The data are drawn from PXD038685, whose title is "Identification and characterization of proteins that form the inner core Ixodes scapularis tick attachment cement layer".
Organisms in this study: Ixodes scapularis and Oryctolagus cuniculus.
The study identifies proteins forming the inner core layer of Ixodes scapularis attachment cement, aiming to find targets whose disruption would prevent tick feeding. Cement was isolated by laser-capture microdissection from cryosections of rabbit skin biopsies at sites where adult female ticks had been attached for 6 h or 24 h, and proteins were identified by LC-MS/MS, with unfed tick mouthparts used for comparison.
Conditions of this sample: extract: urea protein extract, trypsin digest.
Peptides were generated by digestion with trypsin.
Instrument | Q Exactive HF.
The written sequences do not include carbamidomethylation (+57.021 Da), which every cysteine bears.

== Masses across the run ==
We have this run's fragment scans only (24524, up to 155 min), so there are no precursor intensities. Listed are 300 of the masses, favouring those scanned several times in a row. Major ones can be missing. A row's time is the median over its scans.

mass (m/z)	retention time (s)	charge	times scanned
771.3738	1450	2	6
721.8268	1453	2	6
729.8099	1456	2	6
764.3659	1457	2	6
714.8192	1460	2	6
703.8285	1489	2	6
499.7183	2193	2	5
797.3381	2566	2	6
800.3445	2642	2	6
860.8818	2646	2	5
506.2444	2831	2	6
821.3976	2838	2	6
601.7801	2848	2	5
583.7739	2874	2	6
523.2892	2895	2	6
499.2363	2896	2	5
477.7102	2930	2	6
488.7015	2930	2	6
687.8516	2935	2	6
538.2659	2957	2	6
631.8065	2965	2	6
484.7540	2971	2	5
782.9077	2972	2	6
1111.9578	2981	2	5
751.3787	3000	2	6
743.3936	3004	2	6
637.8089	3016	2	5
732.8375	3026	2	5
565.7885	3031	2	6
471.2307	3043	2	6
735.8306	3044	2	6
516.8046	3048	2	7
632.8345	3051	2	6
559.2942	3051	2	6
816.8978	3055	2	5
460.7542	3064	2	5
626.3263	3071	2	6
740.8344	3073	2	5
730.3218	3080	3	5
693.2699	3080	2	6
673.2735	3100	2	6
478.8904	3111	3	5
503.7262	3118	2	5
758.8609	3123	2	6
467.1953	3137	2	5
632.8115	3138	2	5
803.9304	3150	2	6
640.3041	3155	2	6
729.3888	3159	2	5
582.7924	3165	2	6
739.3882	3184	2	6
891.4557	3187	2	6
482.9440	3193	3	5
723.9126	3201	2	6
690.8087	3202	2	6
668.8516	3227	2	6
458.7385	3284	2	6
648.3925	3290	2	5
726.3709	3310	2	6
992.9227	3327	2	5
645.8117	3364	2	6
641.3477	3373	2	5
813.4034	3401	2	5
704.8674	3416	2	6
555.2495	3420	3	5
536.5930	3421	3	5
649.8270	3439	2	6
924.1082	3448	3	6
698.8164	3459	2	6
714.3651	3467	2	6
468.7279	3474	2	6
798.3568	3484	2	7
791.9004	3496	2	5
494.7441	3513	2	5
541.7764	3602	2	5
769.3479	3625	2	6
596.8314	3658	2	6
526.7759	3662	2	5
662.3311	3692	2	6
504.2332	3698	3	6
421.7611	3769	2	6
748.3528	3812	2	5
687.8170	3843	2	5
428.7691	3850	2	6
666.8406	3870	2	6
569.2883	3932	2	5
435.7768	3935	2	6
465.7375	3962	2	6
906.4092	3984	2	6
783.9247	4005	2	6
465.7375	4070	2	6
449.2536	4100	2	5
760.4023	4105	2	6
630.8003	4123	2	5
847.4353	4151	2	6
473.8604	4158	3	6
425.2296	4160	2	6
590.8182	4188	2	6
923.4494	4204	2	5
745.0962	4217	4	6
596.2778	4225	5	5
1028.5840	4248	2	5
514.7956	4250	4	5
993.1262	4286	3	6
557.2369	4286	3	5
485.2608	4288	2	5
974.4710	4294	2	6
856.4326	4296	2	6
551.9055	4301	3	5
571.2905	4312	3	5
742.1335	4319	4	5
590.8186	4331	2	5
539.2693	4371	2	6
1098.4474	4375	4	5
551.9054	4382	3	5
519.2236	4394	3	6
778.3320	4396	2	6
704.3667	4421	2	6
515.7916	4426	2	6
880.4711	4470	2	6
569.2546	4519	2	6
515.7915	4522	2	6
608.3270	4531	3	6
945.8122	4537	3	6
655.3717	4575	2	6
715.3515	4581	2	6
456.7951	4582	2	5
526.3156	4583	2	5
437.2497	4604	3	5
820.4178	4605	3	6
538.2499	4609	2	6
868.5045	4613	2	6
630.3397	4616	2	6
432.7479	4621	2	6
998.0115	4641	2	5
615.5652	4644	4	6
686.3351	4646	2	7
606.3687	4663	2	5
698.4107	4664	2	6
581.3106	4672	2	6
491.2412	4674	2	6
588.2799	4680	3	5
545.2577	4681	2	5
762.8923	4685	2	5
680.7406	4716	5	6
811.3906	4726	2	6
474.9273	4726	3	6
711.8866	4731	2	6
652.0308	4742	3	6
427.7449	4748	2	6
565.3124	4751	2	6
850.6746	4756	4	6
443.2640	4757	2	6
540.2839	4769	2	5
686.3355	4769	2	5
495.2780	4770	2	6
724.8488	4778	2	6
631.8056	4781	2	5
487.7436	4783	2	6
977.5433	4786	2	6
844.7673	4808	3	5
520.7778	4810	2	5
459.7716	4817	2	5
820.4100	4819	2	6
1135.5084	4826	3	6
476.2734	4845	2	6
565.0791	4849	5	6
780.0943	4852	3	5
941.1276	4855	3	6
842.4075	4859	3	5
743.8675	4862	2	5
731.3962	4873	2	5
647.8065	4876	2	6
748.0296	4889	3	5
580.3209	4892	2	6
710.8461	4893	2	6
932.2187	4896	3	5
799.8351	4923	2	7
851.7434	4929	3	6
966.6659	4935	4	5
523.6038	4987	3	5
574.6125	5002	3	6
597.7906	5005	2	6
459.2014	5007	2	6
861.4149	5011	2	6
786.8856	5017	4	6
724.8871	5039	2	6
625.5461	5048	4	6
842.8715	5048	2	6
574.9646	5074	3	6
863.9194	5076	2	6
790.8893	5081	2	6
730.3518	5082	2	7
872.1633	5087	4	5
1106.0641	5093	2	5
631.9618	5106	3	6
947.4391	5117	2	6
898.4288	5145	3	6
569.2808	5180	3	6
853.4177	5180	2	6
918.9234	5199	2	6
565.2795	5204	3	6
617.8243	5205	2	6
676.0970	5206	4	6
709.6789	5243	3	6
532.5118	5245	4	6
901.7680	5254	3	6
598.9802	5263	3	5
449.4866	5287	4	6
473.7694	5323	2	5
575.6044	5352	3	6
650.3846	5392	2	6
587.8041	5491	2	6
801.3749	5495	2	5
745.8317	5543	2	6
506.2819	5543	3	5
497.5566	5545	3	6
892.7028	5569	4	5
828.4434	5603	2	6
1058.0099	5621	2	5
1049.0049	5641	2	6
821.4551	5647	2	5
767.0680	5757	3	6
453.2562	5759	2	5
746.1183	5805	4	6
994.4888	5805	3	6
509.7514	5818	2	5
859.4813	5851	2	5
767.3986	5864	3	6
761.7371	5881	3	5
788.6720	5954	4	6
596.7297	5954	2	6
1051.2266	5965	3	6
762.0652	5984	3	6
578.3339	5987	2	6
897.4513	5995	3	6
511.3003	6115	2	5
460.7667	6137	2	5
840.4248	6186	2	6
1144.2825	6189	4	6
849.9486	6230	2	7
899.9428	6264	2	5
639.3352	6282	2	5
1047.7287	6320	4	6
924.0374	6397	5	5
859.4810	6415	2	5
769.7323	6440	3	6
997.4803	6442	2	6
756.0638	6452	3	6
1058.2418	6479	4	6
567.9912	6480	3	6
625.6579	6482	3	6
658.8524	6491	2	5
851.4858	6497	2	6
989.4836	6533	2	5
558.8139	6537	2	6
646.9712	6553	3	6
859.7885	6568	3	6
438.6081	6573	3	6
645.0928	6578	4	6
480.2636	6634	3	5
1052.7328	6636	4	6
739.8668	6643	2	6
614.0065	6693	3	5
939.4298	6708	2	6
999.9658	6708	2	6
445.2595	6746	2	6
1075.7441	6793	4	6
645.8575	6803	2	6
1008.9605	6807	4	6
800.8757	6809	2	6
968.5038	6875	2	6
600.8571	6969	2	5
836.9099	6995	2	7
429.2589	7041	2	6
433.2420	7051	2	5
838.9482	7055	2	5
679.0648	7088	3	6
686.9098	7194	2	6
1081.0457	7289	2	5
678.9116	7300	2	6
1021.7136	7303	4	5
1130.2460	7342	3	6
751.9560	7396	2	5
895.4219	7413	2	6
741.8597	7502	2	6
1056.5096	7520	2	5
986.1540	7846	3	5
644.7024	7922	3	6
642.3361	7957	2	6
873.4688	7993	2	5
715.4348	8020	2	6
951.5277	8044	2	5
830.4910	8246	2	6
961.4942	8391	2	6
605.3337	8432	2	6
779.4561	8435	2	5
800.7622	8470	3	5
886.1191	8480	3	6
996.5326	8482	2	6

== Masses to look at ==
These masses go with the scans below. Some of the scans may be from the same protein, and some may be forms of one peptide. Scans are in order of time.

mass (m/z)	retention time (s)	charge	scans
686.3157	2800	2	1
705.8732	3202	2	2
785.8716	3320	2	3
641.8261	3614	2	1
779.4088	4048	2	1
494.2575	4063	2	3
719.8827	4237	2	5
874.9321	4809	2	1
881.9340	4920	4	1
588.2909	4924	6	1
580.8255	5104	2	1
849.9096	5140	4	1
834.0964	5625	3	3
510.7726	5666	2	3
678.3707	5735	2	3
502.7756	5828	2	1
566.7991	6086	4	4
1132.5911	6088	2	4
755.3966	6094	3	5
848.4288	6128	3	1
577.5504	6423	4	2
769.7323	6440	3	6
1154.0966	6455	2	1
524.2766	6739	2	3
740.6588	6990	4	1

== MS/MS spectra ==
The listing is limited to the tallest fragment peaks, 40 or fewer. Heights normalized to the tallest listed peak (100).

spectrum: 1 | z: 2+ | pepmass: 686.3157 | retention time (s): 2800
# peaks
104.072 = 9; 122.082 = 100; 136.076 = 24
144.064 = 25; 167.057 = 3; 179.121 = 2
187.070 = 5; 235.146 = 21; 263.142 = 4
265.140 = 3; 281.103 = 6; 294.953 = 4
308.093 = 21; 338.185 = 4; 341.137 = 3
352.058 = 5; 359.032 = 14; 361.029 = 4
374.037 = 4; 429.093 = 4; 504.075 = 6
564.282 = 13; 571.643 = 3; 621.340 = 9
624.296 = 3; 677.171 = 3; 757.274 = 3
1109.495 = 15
Suggested sequence: YVSDTNQPEYR
P(correct): 35%
Could also be: another sequence or form 65%
From: Putative vitellogenin-2 (A0A4D5RG15), if the peptide is right
Identified fragments: 136.076 (immonium Y) | 235.146 (a2) | 263.142 (b2) | 338.185 (y2) | 564.282 (y4) | 1109.495 (y9)

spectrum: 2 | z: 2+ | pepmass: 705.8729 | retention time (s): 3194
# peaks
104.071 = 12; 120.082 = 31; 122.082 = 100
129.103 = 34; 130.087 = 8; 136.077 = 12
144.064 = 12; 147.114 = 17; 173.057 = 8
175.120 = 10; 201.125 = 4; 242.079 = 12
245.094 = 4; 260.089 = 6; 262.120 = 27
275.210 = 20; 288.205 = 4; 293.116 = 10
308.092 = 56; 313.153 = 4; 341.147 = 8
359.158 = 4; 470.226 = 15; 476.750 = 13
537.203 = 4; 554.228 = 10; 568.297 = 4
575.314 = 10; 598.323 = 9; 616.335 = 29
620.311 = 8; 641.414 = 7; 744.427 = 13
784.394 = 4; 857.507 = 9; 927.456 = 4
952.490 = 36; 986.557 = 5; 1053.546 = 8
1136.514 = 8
Suggested sequence: FNYEIKPEDKK
P(correct): 99%
From: Putative vitellogenin-2 (A0A4D5RG15)
Identified fragments: 120.082 (immonium F) | 129.103 (y1-H2O) | 130.087 (y1-NH3) | 136.077 (immonium Y) | 147.114 (y1) | 245.094 (b2-NH3) | 262.120 (b2) | 275.210 (y2) | 470.226 (int. KPED) | 537.203 (b4-NH3) | 554.228 (b4) | 575.314 (y9²⁺) | 598.323 (y5-H2O) | 616.335 (y5) | 744.427 (y6) | 857.507 (y7) | 986.557 (y8)

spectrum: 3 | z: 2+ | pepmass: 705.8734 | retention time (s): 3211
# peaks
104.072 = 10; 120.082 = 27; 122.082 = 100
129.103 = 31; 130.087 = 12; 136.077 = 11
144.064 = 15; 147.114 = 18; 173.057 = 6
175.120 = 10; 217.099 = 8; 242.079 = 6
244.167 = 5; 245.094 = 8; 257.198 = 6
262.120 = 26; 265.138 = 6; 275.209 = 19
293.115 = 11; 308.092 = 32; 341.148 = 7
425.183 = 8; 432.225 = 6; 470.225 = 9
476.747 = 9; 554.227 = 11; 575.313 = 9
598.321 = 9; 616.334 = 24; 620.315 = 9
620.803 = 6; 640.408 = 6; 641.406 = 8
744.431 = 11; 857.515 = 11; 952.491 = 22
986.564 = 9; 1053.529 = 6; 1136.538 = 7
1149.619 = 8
The same precursor as scan 2 and at about the same time. The peaks in common include that scan's b4, y1, y2, y5, y6, y7, y8 and y9²⁺.
Suggested sequence: FNYEIKPEDKK
P(correct): 99%
From: Putative vitellogenin-2 (A0A4D5RG15)
Identified fragments: 120.082 (immonium F) | 129.103 (y1-H2O) | 130.087 (y1-NH3) | 136.077 (immonium Y) | 147.114 (y1) | 245.094 (b2-NH3) | 257.198 (y2-H2O) | 262.120 (b2) | 275.209 (y2) | 293.115 (int. YE) | 425.183 (b3) | 470.225 (int. KPED) | 554.227 (b4) | 575.313 (y9²⁺) | 598.321 (y5-H2O) | 616.334 (y5) | 744.431 (y6) | 857.515 (y7) | 986.564 (y8) | 1136.538 (b9) | 1149.619 (y9)

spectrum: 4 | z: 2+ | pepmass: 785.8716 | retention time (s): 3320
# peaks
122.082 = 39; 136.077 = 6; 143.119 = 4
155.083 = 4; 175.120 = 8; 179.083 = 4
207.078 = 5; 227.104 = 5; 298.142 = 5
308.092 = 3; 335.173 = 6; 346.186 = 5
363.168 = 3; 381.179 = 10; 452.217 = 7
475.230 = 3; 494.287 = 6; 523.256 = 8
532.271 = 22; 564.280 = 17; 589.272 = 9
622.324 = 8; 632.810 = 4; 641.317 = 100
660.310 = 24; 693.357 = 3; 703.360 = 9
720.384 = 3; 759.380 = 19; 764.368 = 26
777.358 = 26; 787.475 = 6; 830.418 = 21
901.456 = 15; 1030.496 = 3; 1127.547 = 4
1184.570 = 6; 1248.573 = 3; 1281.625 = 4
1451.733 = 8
Suggested sequence: [Carbamyl]-YVSDTNQPEYRR
P(correct): 40%
Could also be: another sequence or form 60%
From: Putative vitellogenin-2 (A0A4D5RG15), if the peptide is right
Identified fragments: 136.077 (immonium Y) | 175.120 (y1) | 179.083 (a1) | 207.078 (b1) | 494.287 (y3) | 532.271 (y8²⁺) | 703.360 (y5-NH3) | 720.384 (y5) | 777.358 (prec-NH3²⁺) | 1248.573 (y10-NH3)

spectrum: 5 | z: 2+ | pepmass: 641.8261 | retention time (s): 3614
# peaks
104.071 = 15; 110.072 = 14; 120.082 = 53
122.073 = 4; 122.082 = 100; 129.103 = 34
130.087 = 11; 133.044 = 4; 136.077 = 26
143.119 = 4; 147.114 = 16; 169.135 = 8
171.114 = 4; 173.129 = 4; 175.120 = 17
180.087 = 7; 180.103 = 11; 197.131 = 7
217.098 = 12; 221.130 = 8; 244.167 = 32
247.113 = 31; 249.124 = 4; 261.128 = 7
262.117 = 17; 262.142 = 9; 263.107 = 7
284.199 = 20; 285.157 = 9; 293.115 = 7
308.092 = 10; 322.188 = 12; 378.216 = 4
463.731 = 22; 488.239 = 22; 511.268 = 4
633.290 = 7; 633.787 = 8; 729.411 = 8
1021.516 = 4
Against scan 2, this peptide measures about 128.09 Da lighter. Shared peaks include scan 2's b2 and y1. Moved by the same mass, divided by the ion's charge: scan 2's y5 to 488.239 (y4 here), y9²⁺ to 511.268 (y8²⁺ here).
Suggested sequence: FNYEIKPEDK
P(correct): 99%
From: Putative vitellogenin-2 (A0A4D5RG15)
Identified fragments: 120.082 (immonium F) | 129.103 (y1-H2O) | 130.087 (y1-NH3) | 136.077 (immonium Y) | 147.114 (y1) | 262.117 (b2) | 262.142 (y2) | 488.239 (y4) | 511.268 (y8²⁺) | 1021.516 (b8)

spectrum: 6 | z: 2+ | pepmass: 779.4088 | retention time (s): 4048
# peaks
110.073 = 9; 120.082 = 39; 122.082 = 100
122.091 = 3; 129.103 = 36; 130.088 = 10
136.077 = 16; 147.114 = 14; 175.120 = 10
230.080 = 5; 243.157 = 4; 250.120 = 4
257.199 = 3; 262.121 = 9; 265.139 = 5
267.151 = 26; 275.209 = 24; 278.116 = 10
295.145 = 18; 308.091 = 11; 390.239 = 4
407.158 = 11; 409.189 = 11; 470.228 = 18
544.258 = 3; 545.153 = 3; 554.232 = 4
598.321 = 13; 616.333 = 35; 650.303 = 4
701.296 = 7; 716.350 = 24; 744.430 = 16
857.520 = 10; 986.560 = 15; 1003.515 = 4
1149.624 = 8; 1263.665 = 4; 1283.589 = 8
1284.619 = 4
Against scan 3, this peptide measures about 147.07 Da heavier. The peaks in common include scan 3's y1, y2, y5, y6, y7, y8 and y9. Moved by the same mass: scan 3's b2 to 409.189 (b3 here), b4 to 701.296 (b5 here), b9 to 1283.589 (b10 here).
Suggested sequence: FFNYEIKPEDKK
P(correct): 99%
From: Putative vitellogenin-2 (A0A4D5RG15)
Identified fragments: 120.082 (immonium F) | 129.103 (y1-H2O) | 130.088 (y1-NH3) | 136.077 (immonium Y) | 147.114 (y1) | 250.120 (int. NY-CO) | 257.199 (y2-H2O) | 262.121 (int. FN) | 267.151 (a2) | 275.209 (y2) | 278.116 (int. NY) | 295.145 (b2) | 390.239 (y3) | 407.158 (int. NYE) | 409.189 (b3) | 470.228 (int. KPED) | 554.232 (int. FNYE) | 598.321 (y5-H2O) | 616.333 (y5) | 701.296 (b5) | 744.430 (y6) | 857.520 (y7) | 986.560 (y8) | 1149.624 (y9) | 1263.665 (y10) | 1283.589 (b10)

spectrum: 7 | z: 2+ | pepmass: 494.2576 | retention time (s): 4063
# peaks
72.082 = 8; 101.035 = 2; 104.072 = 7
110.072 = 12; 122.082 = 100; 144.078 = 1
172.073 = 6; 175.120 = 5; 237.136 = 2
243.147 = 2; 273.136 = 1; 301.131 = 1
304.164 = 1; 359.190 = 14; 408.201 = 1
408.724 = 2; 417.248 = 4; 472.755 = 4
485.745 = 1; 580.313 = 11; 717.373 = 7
Suggested sequence: [Carbamyl]-GAVHYLER
P(correct): 85%
Could also be: another sequence or form 15%
From: Putative vitellogenin-2 (A0A4D5RG15)
Identified fragments: 72.082 (immonium V) | 101.035 (b1) | 110.072 (immonium H) | 144.078 (a2) | 172.073 (b2) | 175.120 (y1) | 237.136 (int. VH) | 243.147 (a3) | 273.136 (int. HY-CO) | 301.131 (int. HY) | 304.164 (y2) | 359.190 (y5²⁺) | 408.201 (b4) | 408.724 (y6²⁺) | 417.248 (y3) | 485.745 (prec-NH3²⁺) | 580.313 (y4) | 717.373 (y5)

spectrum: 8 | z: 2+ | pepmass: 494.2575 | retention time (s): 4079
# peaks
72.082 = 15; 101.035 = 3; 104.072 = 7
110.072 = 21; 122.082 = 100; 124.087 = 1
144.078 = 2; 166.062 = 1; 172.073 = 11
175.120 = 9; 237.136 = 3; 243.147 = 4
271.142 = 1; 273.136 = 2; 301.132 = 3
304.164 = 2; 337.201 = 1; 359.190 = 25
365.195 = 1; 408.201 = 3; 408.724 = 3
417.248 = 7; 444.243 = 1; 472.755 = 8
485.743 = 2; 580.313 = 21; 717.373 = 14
Same precursor as scan 7 and at about the same time. Recurring here: that scan's b4, y1, y2, y3, y4, y5, y5²⁺ and y6²⁺.
Suggested sequence: [Carbamyl]-GAVHYLER
P(correct): 85%
Could also be: another sequence or form 15%
From: Putative vitellogenin-2 (A0A4D5RG15)
Identified fragments: 72.082 (immonium V) | 101.035 (b1) | 110.072 (immonium H) | 144.078 (a2) | 172.073 (b2) | 175.120 (y1) | 237.136 (int. VH) | 243.147 (a3) | 271.142 (b3) | 273.136 (int. HY-CO) | 301.132 (int. HY) | 304.164 (y2) | 359.190 (y5²⁺) | 408.201 (b4) | 408.724 (y6²⁺) | 417.248 (y3) | 444.243 (y7²⁺) | 485.743 (prec-NH3²⁺) | 580.313 (y4) | 717.373 (y5)

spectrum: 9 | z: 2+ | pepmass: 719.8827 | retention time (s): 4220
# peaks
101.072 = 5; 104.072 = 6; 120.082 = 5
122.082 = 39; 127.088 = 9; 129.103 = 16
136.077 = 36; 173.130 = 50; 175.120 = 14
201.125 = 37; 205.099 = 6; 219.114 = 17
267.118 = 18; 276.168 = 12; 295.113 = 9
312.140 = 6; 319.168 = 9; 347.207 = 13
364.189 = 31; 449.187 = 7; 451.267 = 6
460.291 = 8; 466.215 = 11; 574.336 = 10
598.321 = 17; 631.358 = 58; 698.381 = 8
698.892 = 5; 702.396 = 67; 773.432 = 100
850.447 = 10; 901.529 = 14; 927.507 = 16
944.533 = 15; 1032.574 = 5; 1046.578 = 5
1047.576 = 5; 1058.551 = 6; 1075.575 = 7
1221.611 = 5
Suggested sequence: TVYMK[Carbamyl]AAGNLATR
P(correct): 90%
From: Putative vitellogenin-2 (A0A4D5RG15)
Identified fragments: 136.077 (immonium Y) | 173.130 (a2) | 175.120 (y1) | 201.125 (b2) | 267.118 (int. YM-CO) | 276.168 (y2) | 295.113 (int. YM) | 347.207 (y3) | 364.189 (b3) | 460.291 (y4) | 466.215 (int. YMK[Carbamyl]) | 574.336 (y5) | 631.358 (y6) | 702.396 (y7) | 773.432 (y8) | 927.507 (y9-NH3) | 944.533 (y9) | 1058.551 (y10-NH3) | 1075.575 (y10) | 1221.611 (y11-NH3)

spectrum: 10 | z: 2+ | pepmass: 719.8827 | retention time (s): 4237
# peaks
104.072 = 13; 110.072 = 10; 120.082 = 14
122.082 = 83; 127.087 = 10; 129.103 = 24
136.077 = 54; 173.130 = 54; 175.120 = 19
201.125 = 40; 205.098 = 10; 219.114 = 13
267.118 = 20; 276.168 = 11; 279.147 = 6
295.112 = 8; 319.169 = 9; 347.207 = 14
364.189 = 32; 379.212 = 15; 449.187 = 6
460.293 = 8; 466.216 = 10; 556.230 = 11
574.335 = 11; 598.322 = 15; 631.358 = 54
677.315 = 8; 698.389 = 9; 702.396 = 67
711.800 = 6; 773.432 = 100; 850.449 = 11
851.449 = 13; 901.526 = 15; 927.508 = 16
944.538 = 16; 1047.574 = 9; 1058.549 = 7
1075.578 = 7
The same precursor as scan 9 and at about the same time. Recurring here: that scan's y3, y4, y5, y6, y7, y8, y9 and y10.
Suggested sequence: TVYMK[Carbamyl]AAGNLATR
P(correct): 90%
From: Putative vitellogenin-2 (A0A4D5RG15)
Identified fragments: 136.077 (immonium Y) | 173.130 (a2) | 175.120 (y1) | 201.125 (b2) | 267.118 (int. YM-CO) | 276.168 (y2) | 295.112 (int. YM) | 347.207 (y3) | 364.189 (b3) | 460.293 (y4) | 466.216 (int. YMK[Carbamyl]) | 574.335 (y5) | 631.358 (y6) | 702.396 (y7) | 773.432 (y8) | 927.508 (y9-NH3) | 944.538 (y9) | 1058.549 (y10-NH3) | 1075.578 (y10)

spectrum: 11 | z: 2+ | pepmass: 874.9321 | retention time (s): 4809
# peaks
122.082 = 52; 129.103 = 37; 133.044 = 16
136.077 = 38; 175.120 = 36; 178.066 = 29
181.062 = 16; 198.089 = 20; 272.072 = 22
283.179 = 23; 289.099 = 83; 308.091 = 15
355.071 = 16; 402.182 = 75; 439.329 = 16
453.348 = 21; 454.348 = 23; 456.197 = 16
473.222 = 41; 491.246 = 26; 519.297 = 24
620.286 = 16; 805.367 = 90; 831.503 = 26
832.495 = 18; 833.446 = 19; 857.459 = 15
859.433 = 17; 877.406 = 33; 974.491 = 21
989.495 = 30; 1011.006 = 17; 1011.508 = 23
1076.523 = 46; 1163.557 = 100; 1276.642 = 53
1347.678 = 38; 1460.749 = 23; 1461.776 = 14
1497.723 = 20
Suggested sequence: CQLALSSLAGQEGCVR
P(correct): 99%
From: Putative vitellogenin-2 (A0A4D5RG15)
Identified fragments: 133.044 (a1) | 175.120 (y1) | 272.072 (b2-NH3) | 289.099 (b2) | 402.182 (b3) | 456.197 (b4-NH3) | 473.222 (b4) | 491.246 (y4) | 620.286 (y5) | 805.367 (y7) | 989.495 (y9) | 1076.523 (y10) | 1163.557 (y11) | 1276.642 (y12) | 1347.678 (y13)

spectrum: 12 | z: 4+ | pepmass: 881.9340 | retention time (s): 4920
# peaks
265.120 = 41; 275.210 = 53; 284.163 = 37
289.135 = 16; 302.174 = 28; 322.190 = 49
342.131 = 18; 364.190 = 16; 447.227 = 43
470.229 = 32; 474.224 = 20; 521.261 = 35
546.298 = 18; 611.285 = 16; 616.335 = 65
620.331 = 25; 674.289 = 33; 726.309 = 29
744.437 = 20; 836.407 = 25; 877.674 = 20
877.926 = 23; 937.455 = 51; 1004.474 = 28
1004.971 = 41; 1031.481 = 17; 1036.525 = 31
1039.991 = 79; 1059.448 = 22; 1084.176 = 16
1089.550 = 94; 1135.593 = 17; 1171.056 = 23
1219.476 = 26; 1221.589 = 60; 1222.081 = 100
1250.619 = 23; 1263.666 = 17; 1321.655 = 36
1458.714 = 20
Relative to scan 6, the neutral mass is about 1966.90 Da heavier. Shared peaks include scan 6's y2, y5, y6 and y10.
Suggested sequence: TDKEHDEGFCKPSIVSHFFNYEIKPEDKK
P(correct): 90%
From: Putative vitellogenin-2 (A0A4D5RG15)
Identified fragments: 275.210 (y2) | 342.131 (int. PED) | 470.229 (int. KPED) | 474.224 (b4) | 611.285 (b5) | 616.335 (y5) | 674.289 (b11²⁺) | 726.309 (b6) | 744.437 (y6) | 877.674 (prec-NH3⁴⁺) | 877.926 (prec-NH3⁴⁺+i) | 1059.448 (b9) | 1084.176 (b27³⁺) | 1219.476 (b10) | 1263.666 (y10)
Probable co-eluting peptide: TVTYVADETGFHADVVTSEVGTESK/3 at m/z 881.43, with 302.174 (b3) | 521.261 (y5) | 620.331 (y6) | 836.407 (y8) | 937.455 (y9) | 1036.525 (y10) | 1135.593 (y11) | 1250.619 (y12) | 1321.655 (y13) | 1458.714 (y14)

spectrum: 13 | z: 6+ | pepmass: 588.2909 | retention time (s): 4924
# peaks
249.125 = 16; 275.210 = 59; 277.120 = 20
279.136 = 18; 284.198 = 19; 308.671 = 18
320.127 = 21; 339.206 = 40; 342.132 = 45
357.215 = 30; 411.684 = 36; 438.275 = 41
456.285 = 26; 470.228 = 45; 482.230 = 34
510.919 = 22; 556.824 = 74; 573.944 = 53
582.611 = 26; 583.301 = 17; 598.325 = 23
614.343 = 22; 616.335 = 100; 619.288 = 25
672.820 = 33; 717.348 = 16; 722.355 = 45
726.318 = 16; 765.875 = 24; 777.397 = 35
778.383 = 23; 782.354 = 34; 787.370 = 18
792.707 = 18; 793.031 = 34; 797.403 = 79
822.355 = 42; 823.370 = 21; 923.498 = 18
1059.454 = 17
The same neutral mass as scan 12, at another charge and at about the same time. Recurring here: that scan's b6, b9, y2 and y5.
Suggested sequence: TDKEHDEGFCKPSIVSHFFNYEIKPEDKK
P(correct): 60%
Could also be: another sequence or form 40%
From: Putative vitellogenin-2 (A0A4D5RG15), if the peptide is right
Identified fragments: 275.210 (y2) | 308.671 (y5²⁺) | 598.325 (y5-H2O) | 616.335 (y5) | 726.318 (b6) | 792.707 (b20³⁺) | 1059.454 (b9)

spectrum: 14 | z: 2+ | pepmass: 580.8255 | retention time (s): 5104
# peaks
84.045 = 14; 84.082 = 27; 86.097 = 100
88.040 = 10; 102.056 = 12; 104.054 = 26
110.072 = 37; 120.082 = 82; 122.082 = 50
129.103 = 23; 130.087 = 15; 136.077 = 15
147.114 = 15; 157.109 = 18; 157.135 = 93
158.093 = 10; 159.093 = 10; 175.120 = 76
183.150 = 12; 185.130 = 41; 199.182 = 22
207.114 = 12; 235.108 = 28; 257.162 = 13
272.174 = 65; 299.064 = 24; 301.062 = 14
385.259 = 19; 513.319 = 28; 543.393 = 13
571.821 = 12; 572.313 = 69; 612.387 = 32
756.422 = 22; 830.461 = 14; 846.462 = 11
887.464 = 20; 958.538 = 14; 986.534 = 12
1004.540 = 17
Suggested sequence: RSAALWAMVR
P(correct): 99%
From: Putative vitellogenin-2 (A0A4D5RG15)
Identified fragments: 86.097 (immonium L/I) | 104.054 (immonium M) | 157.109 (y1-H2O) | 158.093 (y1-NH3) | 159.093 (immonium W) | 175.120 (y1) | 257.162 (y2-NH3) | 571.821 (prec-H2O²⁺) | 572.313 (prec-NH3²⁺) | 756.422 (b7) | 887.464 (b8) | 958.538 (a9) | 986.534 (b9) | 1004.540 (y9)

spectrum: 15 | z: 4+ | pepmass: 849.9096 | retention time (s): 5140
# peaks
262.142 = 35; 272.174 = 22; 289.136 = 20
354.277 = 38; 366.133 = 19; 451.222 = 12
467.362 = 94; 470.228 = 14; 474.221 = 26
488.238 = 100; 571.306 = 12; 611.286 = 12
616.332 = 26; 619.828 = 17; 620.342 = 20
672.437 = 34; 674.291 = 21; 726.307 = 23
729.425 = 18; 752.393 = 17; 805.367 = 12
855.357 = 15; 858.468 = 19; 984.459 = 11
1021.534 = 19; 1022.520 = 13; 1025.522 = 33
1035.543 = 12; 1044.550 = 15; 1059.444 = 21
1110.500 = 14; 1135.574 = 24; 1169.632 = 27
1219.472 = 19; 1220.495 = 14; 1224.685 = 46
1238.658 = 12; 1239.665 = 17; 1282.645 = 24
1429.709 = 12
Compared with scan 12, this peptide measures about 128.10 Da lighter. Recurring here: that scan's b4, b5, b6, b9, b10 and b11²⁺. Shifted by that mass: scan 12's y5 to 488.238 (y4 here), y6 to 616.332 (y5 here), y10 to 1135.574 (y9 here).
Suggested sequence: TDKEHDEGFCKPSIVSHFFNYEIKPEDK
P(correct): 99%
From: Putative vitellogenin-2 (A0A4D5RG15)
Identified fragments: 262.142 (y2) | 289.136 (int. CK) | 470.228 (y4-H2O) | 474.221 (b4) | 488.238 (y4) | 611.286 (b5) | 616.332 (y5) | 674.291 (b11²⁺) | 726.307 (b6) | 729.425 (y6) | 855.357 (b7) | 858.468 (y7) | 984.459 (b17²⁺) | 1021.534 (y8) | 1025.522 (y17²⁺) | 1059.444 (b9) | 1135.574 (y9) | 1219.472 (b10) | 1282.645 (y10) | 1429.709 (y11)

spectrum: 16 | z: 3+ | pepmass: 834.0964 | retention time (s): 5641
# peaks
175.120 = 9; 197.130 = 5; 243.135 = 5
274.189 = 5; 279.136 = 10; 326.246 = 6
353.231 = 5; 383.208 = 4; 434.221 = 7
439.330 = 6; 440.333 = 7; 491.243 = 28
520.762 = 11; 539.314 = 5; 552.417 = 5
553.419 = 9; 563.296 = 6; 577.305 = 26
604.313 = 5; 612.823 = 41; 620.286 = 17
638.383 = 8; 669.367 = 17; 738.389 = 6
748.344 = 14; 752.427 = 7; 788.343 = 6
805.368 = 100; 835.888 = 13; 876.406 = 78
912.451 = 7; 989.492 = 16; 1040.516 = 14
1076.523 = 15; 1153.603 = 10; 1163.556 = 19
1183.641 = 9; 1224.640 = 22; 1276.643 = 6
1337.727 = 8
Against scan 11, this peptide measures about 751.42 Da heavier. Shared peaks include that scan's y1, y4, y5, y7, y9, y10, y11 and y12. Moved by the same mass: that scan's b2 to 1040.516 (b8 here), b3 to 1153.603 (b9 here), b4 to 1224.640 (b10 here).
Suggested sequence: RPVWVNCQLALSSLAGQEGCVR
P(correct): 99%
From: Putative vitellogenin-2 (A0A4D5RG15)
Identified fragments: 175.120 (y1) | 197.130 (int. PV) | 274.189 (y2) | 353.231 (b3) | 383.208 (int. PVW) | 434.221 (y3) | 491.243 (y4) | 520.762 (b8²⁺) | 539.314 (b4) | 577.305 (b9²⁺) | 604.313 (b10-NH3²⁺) | 612.823 (b10²⁺) | 620.286 (y5) | 638.383 (b5) | 669.367 (b11²⁺) | 748.344 (y6) | 752.427 (b6) | 788.343 (y7-NH3) | 805.368 (y7) | 876.406 (y8) | 912.451 (b7) | 989.492 (y9) | 1040.516 (b8) | 1076.523 (y10) | 1153.603 (b9) | 1163.556 (y11) | 1224.640 (b10) | 1276.643 (y12) | 1337.727 (b11)

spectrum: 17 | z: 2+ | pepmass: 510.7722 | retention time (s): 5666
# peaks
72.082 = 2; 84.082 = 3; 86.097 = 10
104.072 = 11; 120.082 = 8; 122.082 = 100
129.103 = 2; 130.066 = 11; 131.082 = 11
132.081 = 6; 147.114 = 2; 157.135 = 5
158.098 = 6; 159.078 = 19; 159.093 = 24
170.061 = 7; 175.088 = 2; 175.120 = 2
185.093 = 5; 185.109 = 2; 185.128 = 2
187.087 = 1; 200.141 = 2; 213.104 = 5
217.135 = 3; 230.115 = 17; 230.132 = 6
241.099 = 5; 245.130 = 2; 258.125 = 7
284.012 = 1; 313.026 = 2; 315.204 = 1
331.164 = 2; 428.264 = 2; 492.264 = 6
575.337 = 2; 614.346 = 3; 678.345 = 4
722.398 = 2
Suggested sequence: SAALWAM[Oxidation]VR
P(correct): 99%
From: Putative vitellogenin-2 (A0A4D5RG15)
Identified fragments: 72.082 (immonium V) | 86.097 (immonium L/I) | 131.082 (a2) | 159.078 (b2) | 159.093 (immonium W) | 175.120 (y1) | 230.115 (b3) | 331.164 (y5-NH3²⁺) | 428.264 (y4-CH4SO) | 492.264 (y4) | 614.346 (y5-CH4SO) | 678.345 (y5)

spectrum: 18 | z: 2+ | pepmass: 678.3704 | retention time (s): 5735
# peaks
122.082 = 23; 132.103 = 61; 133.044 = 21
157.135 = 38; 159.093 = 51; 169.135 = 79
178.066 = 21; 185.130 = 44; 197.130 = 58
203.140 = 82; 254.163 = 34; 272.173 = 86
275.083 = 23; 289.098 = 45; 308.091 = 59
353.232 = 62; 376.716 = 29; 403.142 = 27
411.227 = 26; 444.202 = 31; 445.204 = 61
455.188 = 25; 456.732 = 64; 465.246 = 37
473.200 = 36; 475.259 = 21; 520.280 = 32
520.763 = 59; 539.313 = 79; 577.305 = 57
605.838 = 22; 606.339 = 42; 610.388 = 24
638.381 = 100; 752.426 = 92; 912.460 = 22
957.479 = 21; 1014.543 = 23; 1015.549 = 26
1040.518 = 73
Relative to scan 16, the neutral mass is about 1144.54 Da lighter. Recurring here: scan 16's b3, b4, b5, b6, b7, b8, b8²⁺ and b9²⁺. Moved by the same mass: scan 16's y12 to 132.103 (y1 here).
Suggested sequence: RPVWVNCQLAL
P(correct): 99%
From: Putative vitellogenin-2 (A0A4D5RG15)
Identified fragments: 132.103 (y1) | 133.044 (immonium C(cam)) | 159.093 (immonium W) | 169.135 (int. PV-CO) | 185.130 (y2-H2O) | 197.130 (int. PV) | 203.140 (y2) | 254.163 (b2) | 275.083 (int. NC) | 289.098 (int. CQ) | 353.232 (b3) | 376.716 (b6²⁺) | 403.142 (int. NCQ) | 456.732 (b7²⁺) | 520.763 (b8²⁺) | 539.313 (b4) | 577.305 (b9²⁺) | 610.388 (a5) | 638.381 (b5) | 752.426 (b6) | 912.460 (b7) | 1040.518 (b8)

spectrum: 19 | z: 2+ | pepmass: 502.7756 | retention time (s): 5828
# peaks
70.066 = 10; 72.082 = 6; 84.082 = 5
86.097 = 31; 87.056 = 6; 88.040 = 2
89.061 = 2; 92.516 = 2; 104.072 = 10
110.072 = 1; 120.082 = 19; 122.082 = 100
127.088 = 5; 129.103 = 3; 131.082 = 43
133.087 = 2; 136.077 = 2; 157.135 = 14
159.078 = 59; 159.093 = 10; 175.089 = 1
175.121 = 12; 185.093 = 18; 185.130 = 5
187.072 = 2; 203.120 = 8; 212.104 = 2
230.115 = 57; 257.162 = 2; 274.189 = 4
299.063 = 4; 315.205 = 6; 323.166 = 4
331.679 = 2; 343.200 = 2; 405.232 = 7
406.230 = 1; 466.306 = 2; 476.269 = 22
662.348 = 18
Against scan 17, the neutral mass is about 15.99 Da lighter. Recurring here: that scan's b2, b3 and y1. Moved by the same mass: that scan's y4 to 476.269, y5 to 662.348.
Suggested sequence: SAALWAMVR
P(correct): 99%
From: Putative vitellogenin-2 (A0A4D5RG15)
Identified fragments: 72.082 (immonium V) | 86.097 (immonium L/I) | 131.082 (a2) | 157.135 (int. AL-CO) | 159.078 (b2) | 159.093 (immonium W) | 175.121 (y1) | 185.130 (int. AL) | 212.104 (b3-H2O) | 230.115 (b3) | 257.162 (y2-NH3) | 274.189 (y2) | 315.205 (a4) | 323.166 (y5-NH3²⁺) | 331.679 (y5²⁺) | 343.200 (b4) | 405.232 (y3) | 476.269 (y4) | 662.348 (y5)

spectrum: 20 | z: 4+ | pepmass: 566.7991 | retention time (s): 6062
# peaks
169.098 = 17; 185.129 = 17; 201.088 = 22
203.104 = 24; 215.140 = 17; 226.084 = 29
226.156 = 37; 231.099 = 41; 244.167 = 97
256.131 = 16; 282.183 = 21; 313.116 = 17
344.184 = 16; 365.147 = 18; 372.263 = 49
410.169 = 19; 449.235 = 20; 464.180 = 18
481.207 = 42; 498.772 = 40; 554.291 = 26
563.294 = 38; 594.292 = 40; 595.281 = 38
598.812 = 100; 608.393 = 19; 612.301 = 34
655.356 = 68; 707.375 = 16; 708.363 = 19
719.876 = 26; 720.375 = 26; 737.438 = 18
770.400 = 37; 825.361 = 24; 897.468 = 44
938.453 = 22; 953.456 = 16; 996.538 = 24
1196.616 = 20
Suggested sequence: ENSPALLTELAEVCEHVKPK
P(correct): 99%
From: Putative vitellogenin-2 (A0A4D5RG15)
Identified fragments: 169.098 (int. PA) | 185.129 (int. AL) | 201.088 (int. AE) | 203.104 (int. TE-CO) | 215.140 (int. LT) | 226.084 (b2-H2O) | 226.156 (y2-H2O) | 231.099 (int. TE) | 244.167 (y2) | 256.131 (int. SPA) | 282.183 (int. PAL) | 313.116 (b3-H2O) | 344.184 (int. LTE) | 372.263 (y3) | 410.169 (b4-H2O) | 449.235 (y7²⁺) | 481.207 (b5-H2O) | 498.772 (y8²⁺) | 554.291 (y9-H2O²⁺) | 563.294 (y9²⁺) | 594.292 (b6-H2O) | 595.281 (b6-NH3) | 598.812 (y10²⁺) | 608.393 (y5) | 612.301 (b6) | 655.356 (y11²⁺) | 707.375 (b7-H2O) | 708.363 (b7-NH3) | 719.876 (y12²⁺) | 720.375 (y12²⁺+i) | 737.438 (y6) | 770.400 (y13²⁺) | 897.468 (y7) | 938.453 (b9-NH3) | 996.538 (y8) | 1196.616 (y10)

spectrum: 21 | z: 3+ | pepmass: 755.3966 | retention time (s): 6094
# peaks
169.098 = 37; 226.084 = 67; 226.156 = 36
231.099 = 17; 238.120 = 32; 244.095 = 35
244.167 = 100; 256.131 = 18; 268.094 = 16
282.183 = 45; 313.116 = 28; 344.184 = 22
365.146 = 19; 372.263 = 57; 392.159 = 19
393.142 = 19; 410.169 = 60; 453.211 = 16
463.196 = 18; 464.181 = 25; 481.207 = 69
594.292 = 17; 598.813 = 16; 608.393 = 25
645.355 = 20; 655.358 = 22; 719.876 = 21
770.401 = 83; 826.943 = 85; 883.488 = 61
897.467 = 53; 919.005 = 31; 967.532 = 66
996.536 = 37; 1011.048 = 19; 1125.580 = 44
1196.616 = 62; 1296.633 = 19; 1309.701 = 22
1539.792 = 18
Same neutral mass as scan 20, at another charge. Recurring here: scan 20's y5, y7, y8, y10, y10²⁺, y11²⁺, y12²⁺ and y13²⁺.
Suggested sequence: ENSPALLTELAEVCEHVKPK
P(correct): 99%
From: Putative vitellogenin-2 (A0A4D5RG15)
Identified fragments: 169.098 (int. PA) | 226.084 (b2-H2O) | 226.156 (y2-H2O) | 231.099 (int. TE) | 238.120 (int. SPA-H2O) | 244.095 (b2) | 244.167 (y2) | 256.131 (int. SPA) | 282.183 (int. PAL) | 313.116 (b3-H2O) | 344.184 (int. LTE) | 372.263 (y3) | 410.169 (b4-H2O) | 481.207 (b5-H2O) | 594.292 (b6-H2O) | 598.813 (y10²⁺) | 608.393 (y5) | 645.355 (y17³⁺) | 655.358 (y11²⁺) | 719.876 (y12²⁺) | 770.401 (y13²⁺) | 826.943 (y14²⁺) | 883.488 (y15²⁺) | 897.467 (y7) | 919.005 (y16²⁺) | 967.532 (y17²⁺) | 996.536 (y8) | 1011.048 (y18²⁺) | 1125.580 (y9) | 1196.616 (y10) | 1309.701 (y11) | 1539.792 (y13)

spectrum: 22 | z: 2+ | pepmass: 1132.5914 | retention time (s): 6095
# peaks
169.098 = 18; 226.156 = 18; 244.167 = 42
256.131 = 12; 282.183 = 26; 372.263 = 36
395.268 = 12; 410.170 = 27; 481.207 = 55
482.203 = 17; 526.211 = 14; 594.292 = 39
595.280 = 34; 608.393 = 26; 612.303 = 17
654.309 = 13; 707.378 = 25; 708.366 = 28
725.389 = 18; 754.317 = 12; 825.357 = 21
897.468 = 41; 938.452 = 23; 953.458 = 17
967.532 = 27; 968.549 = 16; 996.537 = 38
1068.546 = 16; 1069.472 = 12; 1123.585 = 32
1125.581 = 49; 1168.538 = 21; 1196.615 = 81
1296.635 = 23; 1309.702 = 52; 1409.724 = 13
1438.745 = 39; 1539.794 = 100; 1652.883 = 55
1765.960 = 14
Same neutral mass as scan 21, in a different charge state and at about the same time. Shared peaks include that scan's y5, y7, y8, y9, y10, y11, y13 and y17²⁺.
Suggested sequence: ENSPALLTELAEVCEHVKPK
P(correct): 99%
From: Putative vitellogenin-2 (A0A4D5RG15)
Identified fragments: 169.098 (int. PA) | 226.156 (y2-H2O) | 244.167 (y2) | 256.131 (int. SPA) | 282.183 (int. PAL) | 372.263 (y3) | 395.268 (int. PALL) | 410.170 (b4-H2O) | 481.207 (b5-H2O) | 526.211 (int. VCEH) | 594.292 (b6-H2O) | 595.280 (b6-NH3) | 608.393 (y5) | 612.303 (b6) | 707.378 (b7-H2O) | 708.366 (b7-NH3) | 725.389 (b7) | 897.468 (y7) | 938.452 (b9-NH3) | 967.532 (y17²⁺) | 996.537 (y8) | 1123.585 (prec-H2O²⁺) | 1125.581 (y9) | 1196.615 (y10) | 1309.702 (y11) | 1438.745 (y12) | 1539.794 (y13) | 1652.883 (y14) | 1765.960 (y15)

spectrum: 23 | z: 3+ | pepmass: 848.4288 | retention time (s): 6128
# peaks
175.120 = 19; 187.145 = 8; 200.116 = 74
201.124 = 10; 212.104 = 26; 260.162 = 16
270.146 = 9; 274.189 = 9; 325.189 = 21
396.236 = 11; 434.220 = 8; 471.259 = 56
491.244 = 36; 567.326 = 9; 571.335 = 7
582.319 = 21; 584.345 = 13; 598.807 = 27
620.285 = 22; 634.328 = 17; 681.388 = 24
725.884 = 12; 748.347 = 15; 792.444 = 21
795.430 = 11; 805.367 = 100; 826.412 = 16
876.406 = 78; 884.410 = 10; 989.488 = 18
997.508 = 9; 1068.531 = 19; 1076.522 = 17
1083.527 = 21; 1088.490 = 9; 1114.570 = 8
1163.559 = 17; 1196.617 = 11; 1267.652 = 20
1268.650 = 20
Against scan 16, the neutral mass is about 43.00 Da heavier. Shared peaks include that scan's y4, y5, y6, y7, y8, y9, y10 and y11. Shifted by that mass: that scan's b3 to 396.236, b4 to 582.319, b5 to 681.388, b6 to 795.430, b8 to 1083.527.
Suggested sequence: [Carbamyl]-RPVWVNCQLALSSLAGQEGCVR
P(correct): 85%
Could also be: another sequence or form 15%
From: Putative vitellogenin-2 (A0A4D5RG15)
Identified fragments: 175.120 (y1) | 200.116 (b1) | 201.124 (int. LS) | 274.189 (y2) | 396.236 (b3) | 434.220 (y3) | 491.244 (y4) | 582.319 (b4) | 598.807 (b9²⁺) | 620.285 (y5) | 634.328 (b10²⁺) | 681.388 (b5) | 748.347 (y6) | 795.430 (b6) | 805.367 (y7) | 876.406 (y8) | 989.488 (y9) | 1076.522 (y10) | 1083.527 (b8) | 1163.559 (y11) | 1196.617 (b9) | 1267.652 (b10) | 1268.650 (b10+i)

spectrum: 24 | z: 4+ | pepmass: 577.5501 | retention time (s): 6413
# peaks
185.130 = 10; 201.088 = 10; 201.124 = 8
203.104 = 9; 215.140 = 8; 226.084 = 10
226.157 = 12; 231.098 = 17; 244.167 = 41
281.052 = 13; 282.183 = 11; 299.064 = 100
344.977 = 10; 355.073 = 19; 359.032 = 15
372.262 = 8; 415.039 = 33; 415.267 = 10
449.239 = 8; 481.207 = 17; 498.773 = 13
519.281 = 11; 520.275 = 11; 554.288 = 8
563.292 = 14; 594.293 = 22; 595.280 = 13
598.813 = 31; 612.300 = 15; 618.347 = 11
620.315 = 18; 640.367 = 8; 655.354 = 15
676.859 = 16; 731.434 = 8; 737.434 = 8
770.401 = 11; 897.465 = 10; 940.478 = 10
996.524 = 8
Suggested sequence: unidentified

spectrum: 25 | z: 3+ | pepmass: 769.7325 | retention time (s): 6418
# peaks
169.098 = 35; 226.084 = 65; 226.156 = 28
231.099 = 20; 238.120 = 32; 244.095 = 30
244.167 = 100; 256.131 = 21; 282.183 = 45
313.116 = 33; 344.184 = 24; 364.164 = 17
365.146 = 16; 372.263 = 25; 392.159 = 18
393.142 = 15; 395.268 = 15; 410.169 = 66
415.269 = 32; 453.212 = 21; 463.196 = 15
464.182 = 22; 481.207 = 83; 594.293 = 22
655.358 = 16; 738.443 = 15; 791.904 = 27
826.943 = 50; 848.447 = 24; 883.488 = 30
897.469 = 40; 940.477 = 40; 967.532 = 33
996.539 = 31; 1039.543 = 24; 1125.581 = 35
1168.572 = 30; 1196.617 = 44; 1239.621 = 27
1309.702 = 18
Suggested sequence: no confident match

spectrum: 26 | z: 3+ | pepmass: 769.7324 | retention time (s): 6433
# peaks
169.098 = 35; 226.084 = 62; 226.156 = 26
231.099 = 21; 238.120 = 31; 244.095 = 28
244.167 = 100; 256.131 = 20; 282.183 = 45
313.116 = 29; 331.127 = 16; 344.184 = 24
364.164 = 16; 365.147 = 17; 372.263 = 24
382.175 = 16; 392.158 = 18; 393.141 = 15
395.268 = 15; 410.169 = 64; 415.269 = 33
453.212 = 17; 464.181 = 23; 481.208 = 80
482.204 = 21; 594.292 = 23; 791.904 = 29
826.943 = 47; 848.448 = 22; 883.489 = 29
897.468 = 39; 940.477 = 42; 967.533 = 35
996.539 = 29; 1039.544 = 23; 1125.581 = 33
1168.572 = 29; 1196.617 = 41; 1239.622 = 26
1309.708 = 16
Suggested sequence: none found

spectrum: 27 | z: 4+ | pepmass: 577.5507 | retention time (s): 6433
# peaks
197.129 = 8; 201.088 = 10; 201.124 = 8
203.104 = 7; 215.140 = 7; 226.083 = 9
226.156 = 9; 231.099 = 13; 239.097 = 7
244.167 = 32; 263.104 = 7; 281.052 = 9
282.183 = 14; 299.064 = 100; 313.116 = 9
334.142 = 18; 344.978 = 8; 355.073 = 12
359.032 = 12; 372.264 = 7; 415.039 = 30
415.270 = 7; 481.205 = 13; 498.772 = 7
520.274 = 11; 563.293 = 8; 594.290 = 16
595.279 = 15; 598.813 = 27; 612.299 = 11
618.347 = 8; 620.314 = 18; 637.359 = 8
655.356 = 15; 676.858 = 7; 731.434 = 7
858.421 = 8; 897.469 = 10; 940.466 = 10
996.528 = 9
Suggested sequence: no reliable match

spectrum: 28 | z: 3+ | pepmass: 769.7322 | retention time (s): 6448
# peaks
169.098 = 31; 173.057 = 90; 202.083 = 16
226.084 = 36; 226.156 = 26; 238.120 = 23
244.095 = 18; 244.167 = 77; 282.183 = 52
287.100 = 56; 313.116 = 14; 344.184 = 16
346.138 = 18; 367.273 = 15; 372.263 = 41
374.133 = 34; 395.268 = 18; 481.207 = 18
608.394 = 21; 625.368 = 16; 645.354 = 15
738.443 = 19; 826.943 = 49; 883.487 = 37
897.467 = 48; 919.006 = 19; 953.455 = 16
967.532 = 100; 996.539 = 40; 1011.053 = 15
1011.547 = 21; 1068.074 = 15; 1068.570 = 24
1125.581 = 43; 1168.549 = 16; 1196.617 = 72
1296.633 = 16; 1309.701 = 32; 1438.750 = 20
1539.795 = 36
Compared with scan 22, the neutral mass is about 43.01 Da heavier. Shared peaks include that scan's y7, y8, y9, y10, y11, y12, y13 and y17²⁺.
Suggested sequence: [Carbamyl]-ENSPALLTELAEVCEHVKPK
P(correct): 85%
Could also be: another sequence or form 15%
From: Putative vitellogenin-2 (A0A4D5RG15)
Identified fragments: 169.098 (int. PA) | 173.057 (b1) | 202.083 (int. NS) | 226.156 (y2-H2O) | 244.167 (y2) | 282.183 (int. PAL) | 287.100 (b2) | 344.184 (int. LTE) | 346.138 (a3) | 372.263 (y3) | 374.133 (b3) | 395.268 (int. PALL) | 608.394 (y5) | 645.354 (y17³⁺) | 826.943 (y14²⁺) | 883.487 (y15²⁺) | 897.467 (y7) | 919.006 (y16²⁺) | 967.532 (y17²⁺) | 996.539 (y8) | 1011.053 (y18²⁺) | 1011.547 (y18²⁺+i) | 1068.074 (y19²⁺) | 1068.570 (y19²⁺+i) | 1125.581 (y9) | 1196.617 (y10) | 1309.701 (y11) | 1438.750 (y12) | 1539.795 (y13)

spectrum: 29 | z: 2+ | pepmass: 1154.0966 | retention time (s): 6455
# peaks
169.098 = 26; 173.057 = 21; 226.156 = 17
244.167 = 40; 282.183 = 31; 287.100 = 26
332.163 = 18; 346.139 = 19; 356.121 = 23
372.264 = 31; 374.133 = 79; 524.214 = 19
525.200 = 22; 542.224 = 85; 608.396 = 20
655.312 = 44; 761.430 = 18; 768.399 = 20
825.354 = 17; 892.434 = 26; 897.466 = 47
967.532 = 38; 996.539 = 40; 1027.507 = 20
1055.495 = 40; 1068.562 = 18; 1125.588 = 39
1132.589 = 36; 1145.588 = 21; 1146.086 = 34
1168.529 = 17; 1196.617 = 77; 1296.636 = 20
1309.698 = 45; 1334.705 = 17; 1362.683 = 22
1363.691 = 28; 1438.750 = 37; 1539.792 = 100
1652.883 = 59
Same neutral mass as scan 28, in a different charge state and at about the same time. Recurring here: scan 28's y7, y8, y9, y10, y11, y12, y13 and y17²⁺.
Suggested sequence: [Carbamyl]-ENSPALLTELAEVCEHVKPK
P(correct): 90%
From: Putative vitellogenin-2 (A0A4D5RG15)
Identified fragments: 169.098 (int. PA) | 173.057 (b1) | 226.156 (y2-H2O) | 244.167 (y2) | 282.183 (int. PAL) | 287.100 (b2) | 346.139 (a3) | 356.121 (b3-H2O) | 372.264 (y3) | 374.133 (b3) | 524.214 (b5-H2O) | 525.200 (b5-NH3) | 542.224 (b5) | 608.396 (y5) | 655.312 (b6) | 768.399 (b7) | 897.466 (y7) | 967.532 (y17²⁺) | 996.539 (y8) | 1125.588 (y9) | 1145.588 (prec-NH3²⁺) | 1146.086 (prec-NH3²⁺+i) | 1196.617 (y10) | 1309.698 (y11) | 1438.750 (y12) | 1539.792 (y13) | 1652.883 (y14)

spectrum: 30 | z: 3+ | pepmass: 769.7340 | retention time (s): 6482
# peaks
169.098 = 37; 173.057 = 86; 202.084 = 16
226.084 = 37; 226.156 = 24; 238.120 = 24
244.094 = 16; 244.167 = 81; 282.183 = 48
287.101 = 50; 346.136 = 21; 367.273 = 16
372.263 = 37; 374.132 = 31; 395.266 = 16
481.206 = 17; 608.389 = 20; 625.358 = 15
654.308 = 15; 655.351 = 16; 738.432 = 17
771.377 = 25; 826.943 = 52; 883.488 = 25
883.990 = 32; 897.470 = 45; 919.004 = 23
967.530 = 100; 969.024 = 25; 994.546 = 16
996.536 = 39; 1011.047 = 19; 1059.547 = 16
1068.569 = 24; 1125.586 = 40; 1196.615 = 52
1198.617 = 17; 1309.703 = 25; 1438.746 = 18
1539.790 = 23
The same neutral mass as scan 29, in a different charge state and at about the same time. The peaks in common include that scan's y7, y8, y9, y10, y11, y12, y13 and y17²⁺.
Suggested sequence: [Carbamyl]-ENSPALLTELAEVCEHVKPK
P(correct): 85%
Could also be: another sequence or form 15%
From: Putative vitellogenin-2 (A0A4D5RG15)
Identified fragments: 169.098 (int. PA) | 173.057 (b1) | 202.084 (int. NS) | 226.156 (y2-H2O) | 244.167 (y2) | 282.183 (int. PAL) | 287.101 (b2) | 346.136 (a3) | 372.263 (y3) | 374.132 (b3) | 395.266 (int. PALL) | 608.389 (y5) | 625.358 (int. PALLTE) | 655.351 (y11²⁺) | 826.943 (y14²⁺) | 883.488 (y15²⁺) | 883.990 (y15²⁺+i) | 897.470 (y7) | 919.004 (y16²⁺) | 967.530 (y17²⁺) | 996.536 (y8) | 1011.047 (y18²⁺) | 1059.547 (y19-NH3²⁺) | 1125.586 (y9) | 1196.615 (y10) | 1309.703 (y11) | 1438.746 (y12) | 1539.790 (y13)

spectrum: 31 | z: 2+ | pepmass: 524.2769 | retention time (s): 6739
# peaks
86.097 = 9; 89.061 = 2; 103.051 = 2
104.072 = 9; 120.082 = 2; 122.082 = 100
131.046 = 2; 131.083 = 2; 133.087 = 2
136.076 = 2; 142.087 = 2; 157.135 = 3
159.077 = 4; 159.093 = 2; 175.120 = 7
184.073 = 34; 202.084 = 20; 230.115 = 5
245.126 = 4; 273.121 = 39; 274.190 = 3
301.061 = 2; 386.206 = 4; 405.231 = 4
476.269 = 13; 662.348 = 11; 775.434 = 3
Relative to scan 19, this peptide measures about 43.00 Da heavier. Recurring here: scan 19's y1, y2, y3, y4 and y5. Shifted by that mass: scan 19's b2 to 202.084, b3 to 273.121, b4 to 386.206.
Suggested sequence: [Carbamyl]-SAALWAMVR
P(correct): 90%
From: Putative vitellogenin-2 (A0A4D5RG15)
Identified fragments: 86.097 (immonium L/I) | 103.051 (a1) | 131.046 (b1) | 159.093 (immonium W) | 175.120 (y1) | 184.073 (b2-H2O) | 202.084 (b2) | 245.126 (a3) | 273.121 (b3) | 274.190 (y2) | 386.206 (b4) | 405.231 (y3) | 476.269 (y4) | 662.348 (y5) | 775.434 (y6)

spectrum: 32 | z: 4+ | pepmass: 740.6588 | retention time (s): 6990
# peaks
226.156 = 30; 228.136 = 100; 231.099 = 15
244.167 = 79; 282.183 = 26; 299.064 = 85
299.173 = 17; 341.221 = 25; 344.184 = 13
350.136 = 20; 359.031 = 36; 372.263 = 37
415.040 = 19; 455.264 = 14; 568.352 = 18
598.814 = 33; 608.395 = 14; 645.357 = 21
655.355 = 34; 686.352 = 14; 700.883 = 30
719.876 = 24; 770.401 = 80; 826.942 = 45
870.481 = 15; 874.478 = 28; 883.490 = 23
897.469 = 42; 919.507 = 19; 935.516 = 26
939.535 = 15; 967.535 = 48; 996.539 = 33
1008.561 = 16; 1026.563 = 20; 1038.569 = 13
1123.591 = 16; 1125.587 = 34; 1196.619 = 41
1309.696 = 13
Against scan 30, the neutral mass is about 652.43 Da heavier. The peaks in common include scan 30's y8, y9, y10, y11, y11²⁺, y14²⁺, y15²⁺ and y17²⁺. Moved by the same mass: that scan's b2 to 939.535 (b8 here), b3 to 1026.563 (b9 here).
Suggested sequence: [Carbamyl]-LALNLKENSPALLTELAEVCEHVKPK
P(correct): 85%
Could also be: another sequence or form 15%
From: Putative vitellogenin-2 (A0A4D5RG15)
Identified fragments: 226.156 (y2-H2O) | 228.136 (b2) | 231.099 (int. TE) | 244.167 (y2) | 282.183 (int. PAL) | 299.173 (int. ALN) | 341.221 (b3) | 344.184 (int. LTE) | 372.263 (y3) | 455.264 (b4) | 568.352 (b5) | 598.814 (y10²⁺) | 608.395 (y5) | 645.357 (y17³⁺) | 655.355 (y11²⁺) | 719.876 (y12²⁺) | 770.401 (y13²⁺) | 826.942 (y14²⁺) | 874.478 (y15-H2O²⁺) | 883.490 (y15²⁺) | 897.469 (y7) | 939.535 (b8) | 967.535 (y17²⁺) | 996.539 (y8) | 1008.561 (b9-H2O) | 1026.563 (b9) | 1123.591 (y20-H2O²⁺) | 1125.587 (y9) | 1196.619 (y10) | 1309.696 (y11)

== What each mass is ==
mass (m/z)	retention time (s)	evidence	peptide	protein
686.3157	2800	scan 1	YVSDTNQPEYR (only a guess)	Putative vitellogenin-2 (A0A4D5RG15), if the peptide is right
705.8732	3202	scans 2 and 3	FNYEIKPEDKK	Putative vitellogenin-2 (A0A4D5RG15)
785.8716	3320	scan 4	[Carbamyl]-YVSDTNQPEYRR (only a guess)	Putative vitellogenin-2 (A0A4D5RG15), if the peptide is right
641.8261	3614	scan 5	FNYEIKPEDK	Putative vitellogenin-2 (A0A4D5RG15)
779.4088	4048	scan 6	FFNYEIKPEDKK	Putative vitellogenin-2 (A0A4D5RG15)
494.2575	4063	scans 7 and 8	[Carbamyl]-GAVHYLER	Putative vitellogenin-2 (A0A4D5RG15)
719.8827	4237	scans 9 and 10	TVYMK[Carbamyl]AAGNLATR	Putative vitellogenin-2 (A0A4D5RG15)
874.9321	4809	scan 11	CQLALSSLAGQEGCVR	Putative vitellogenin-2 (A0A4D5RG15)
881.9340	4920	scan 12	TDKEHDEGFCKPSIVSHFFNYEIKPEDKK	Putative vitellogenin-2 (A0A4D5RG15)
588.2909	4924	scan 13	TDKEHDEGFCKPSIVSHFFNYEIKPEDKK (uncertain)	Putative vitellogenin-2 (A0A4D5RG15), if the peptide is right
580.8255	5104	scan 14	RSAALWAMVR	Putative vitellogenin-2 (A0A4D5RG15)
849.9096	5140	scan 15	TDKEHDEGFCKPSIVSHFFNYEIKPEDK	Putative vitellogenin-2 (A0A4D5RG15)
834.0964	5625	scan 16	RPVWVNCQLALSSLAGQEGCVR	Putative vitellogenin-2 (A0A4D5RG15)
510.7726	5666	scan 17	SAALWAM[Oxidation]VR	Putative vitellogenin-2 (A0A4D5RG15)
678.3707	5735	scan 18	RPVWVNCQLAL	Putative vitellogenin-2 (A0A4D5RG15)
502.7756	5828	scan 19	SAALWAMVR	Putative vitellogenin-2 (A0A4D5RG15)
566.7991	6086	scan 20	ENSPALLTELAEVCEHVKPK	Putative vitellogenin-2 (A0A4D5RG15)
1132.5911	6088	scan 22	ENSPALLTELAEVCEHVKPK	Putative vitellogenin-2 (A0A4D5RG15)
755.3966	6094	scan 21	ENSPALLTELAEVCEHVKPK	Putative vitellogenin-2 (A0A4D5RG15)
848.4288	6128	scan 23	[Carbamyl]-RPVWVNCQLALSSLAGQEGCVR	Putative vitellogenin-2 (A0A4D5RG15)
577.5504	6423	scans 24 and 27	not assigned	-
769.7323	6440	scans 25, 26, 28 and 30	[Carbamyl]-ENSPALLTELAEVCEHVKPK	Putative vitellogenin-2 (A0A4D5RG15)
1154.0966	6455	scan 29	[Carbamyl]-ENSPALLTELAEVCEHVKPK	Putative vitellogenin-2 (A0A4D5RG15)
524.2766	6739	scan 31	[Carbamyl]-SAALWAMVR	Putative vitellogenin-2 (A0A4D5RG15)
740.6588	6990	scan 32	[Carbamyl]-LALNLKENSPALLTELAEVCEHVKPK	Putative vitellogenin-2 (A0A4D5RG15)

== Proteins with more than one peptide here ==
- Scans 2, 3, 5, 6, 7, 8, 9, 10, 11, 12, 14, 15, 16, 17, 18, 19, 20, 21, 22, 23, 28, 29, 30, 31 and 32: 14 peptides of Putative vitellogenin-2 (A0A4D5RG15). These scans cover residues 424-471, 474-502, 510-530 and 542-551 of its 1537 residues. Scans 1, 4 and 13 may belong here too.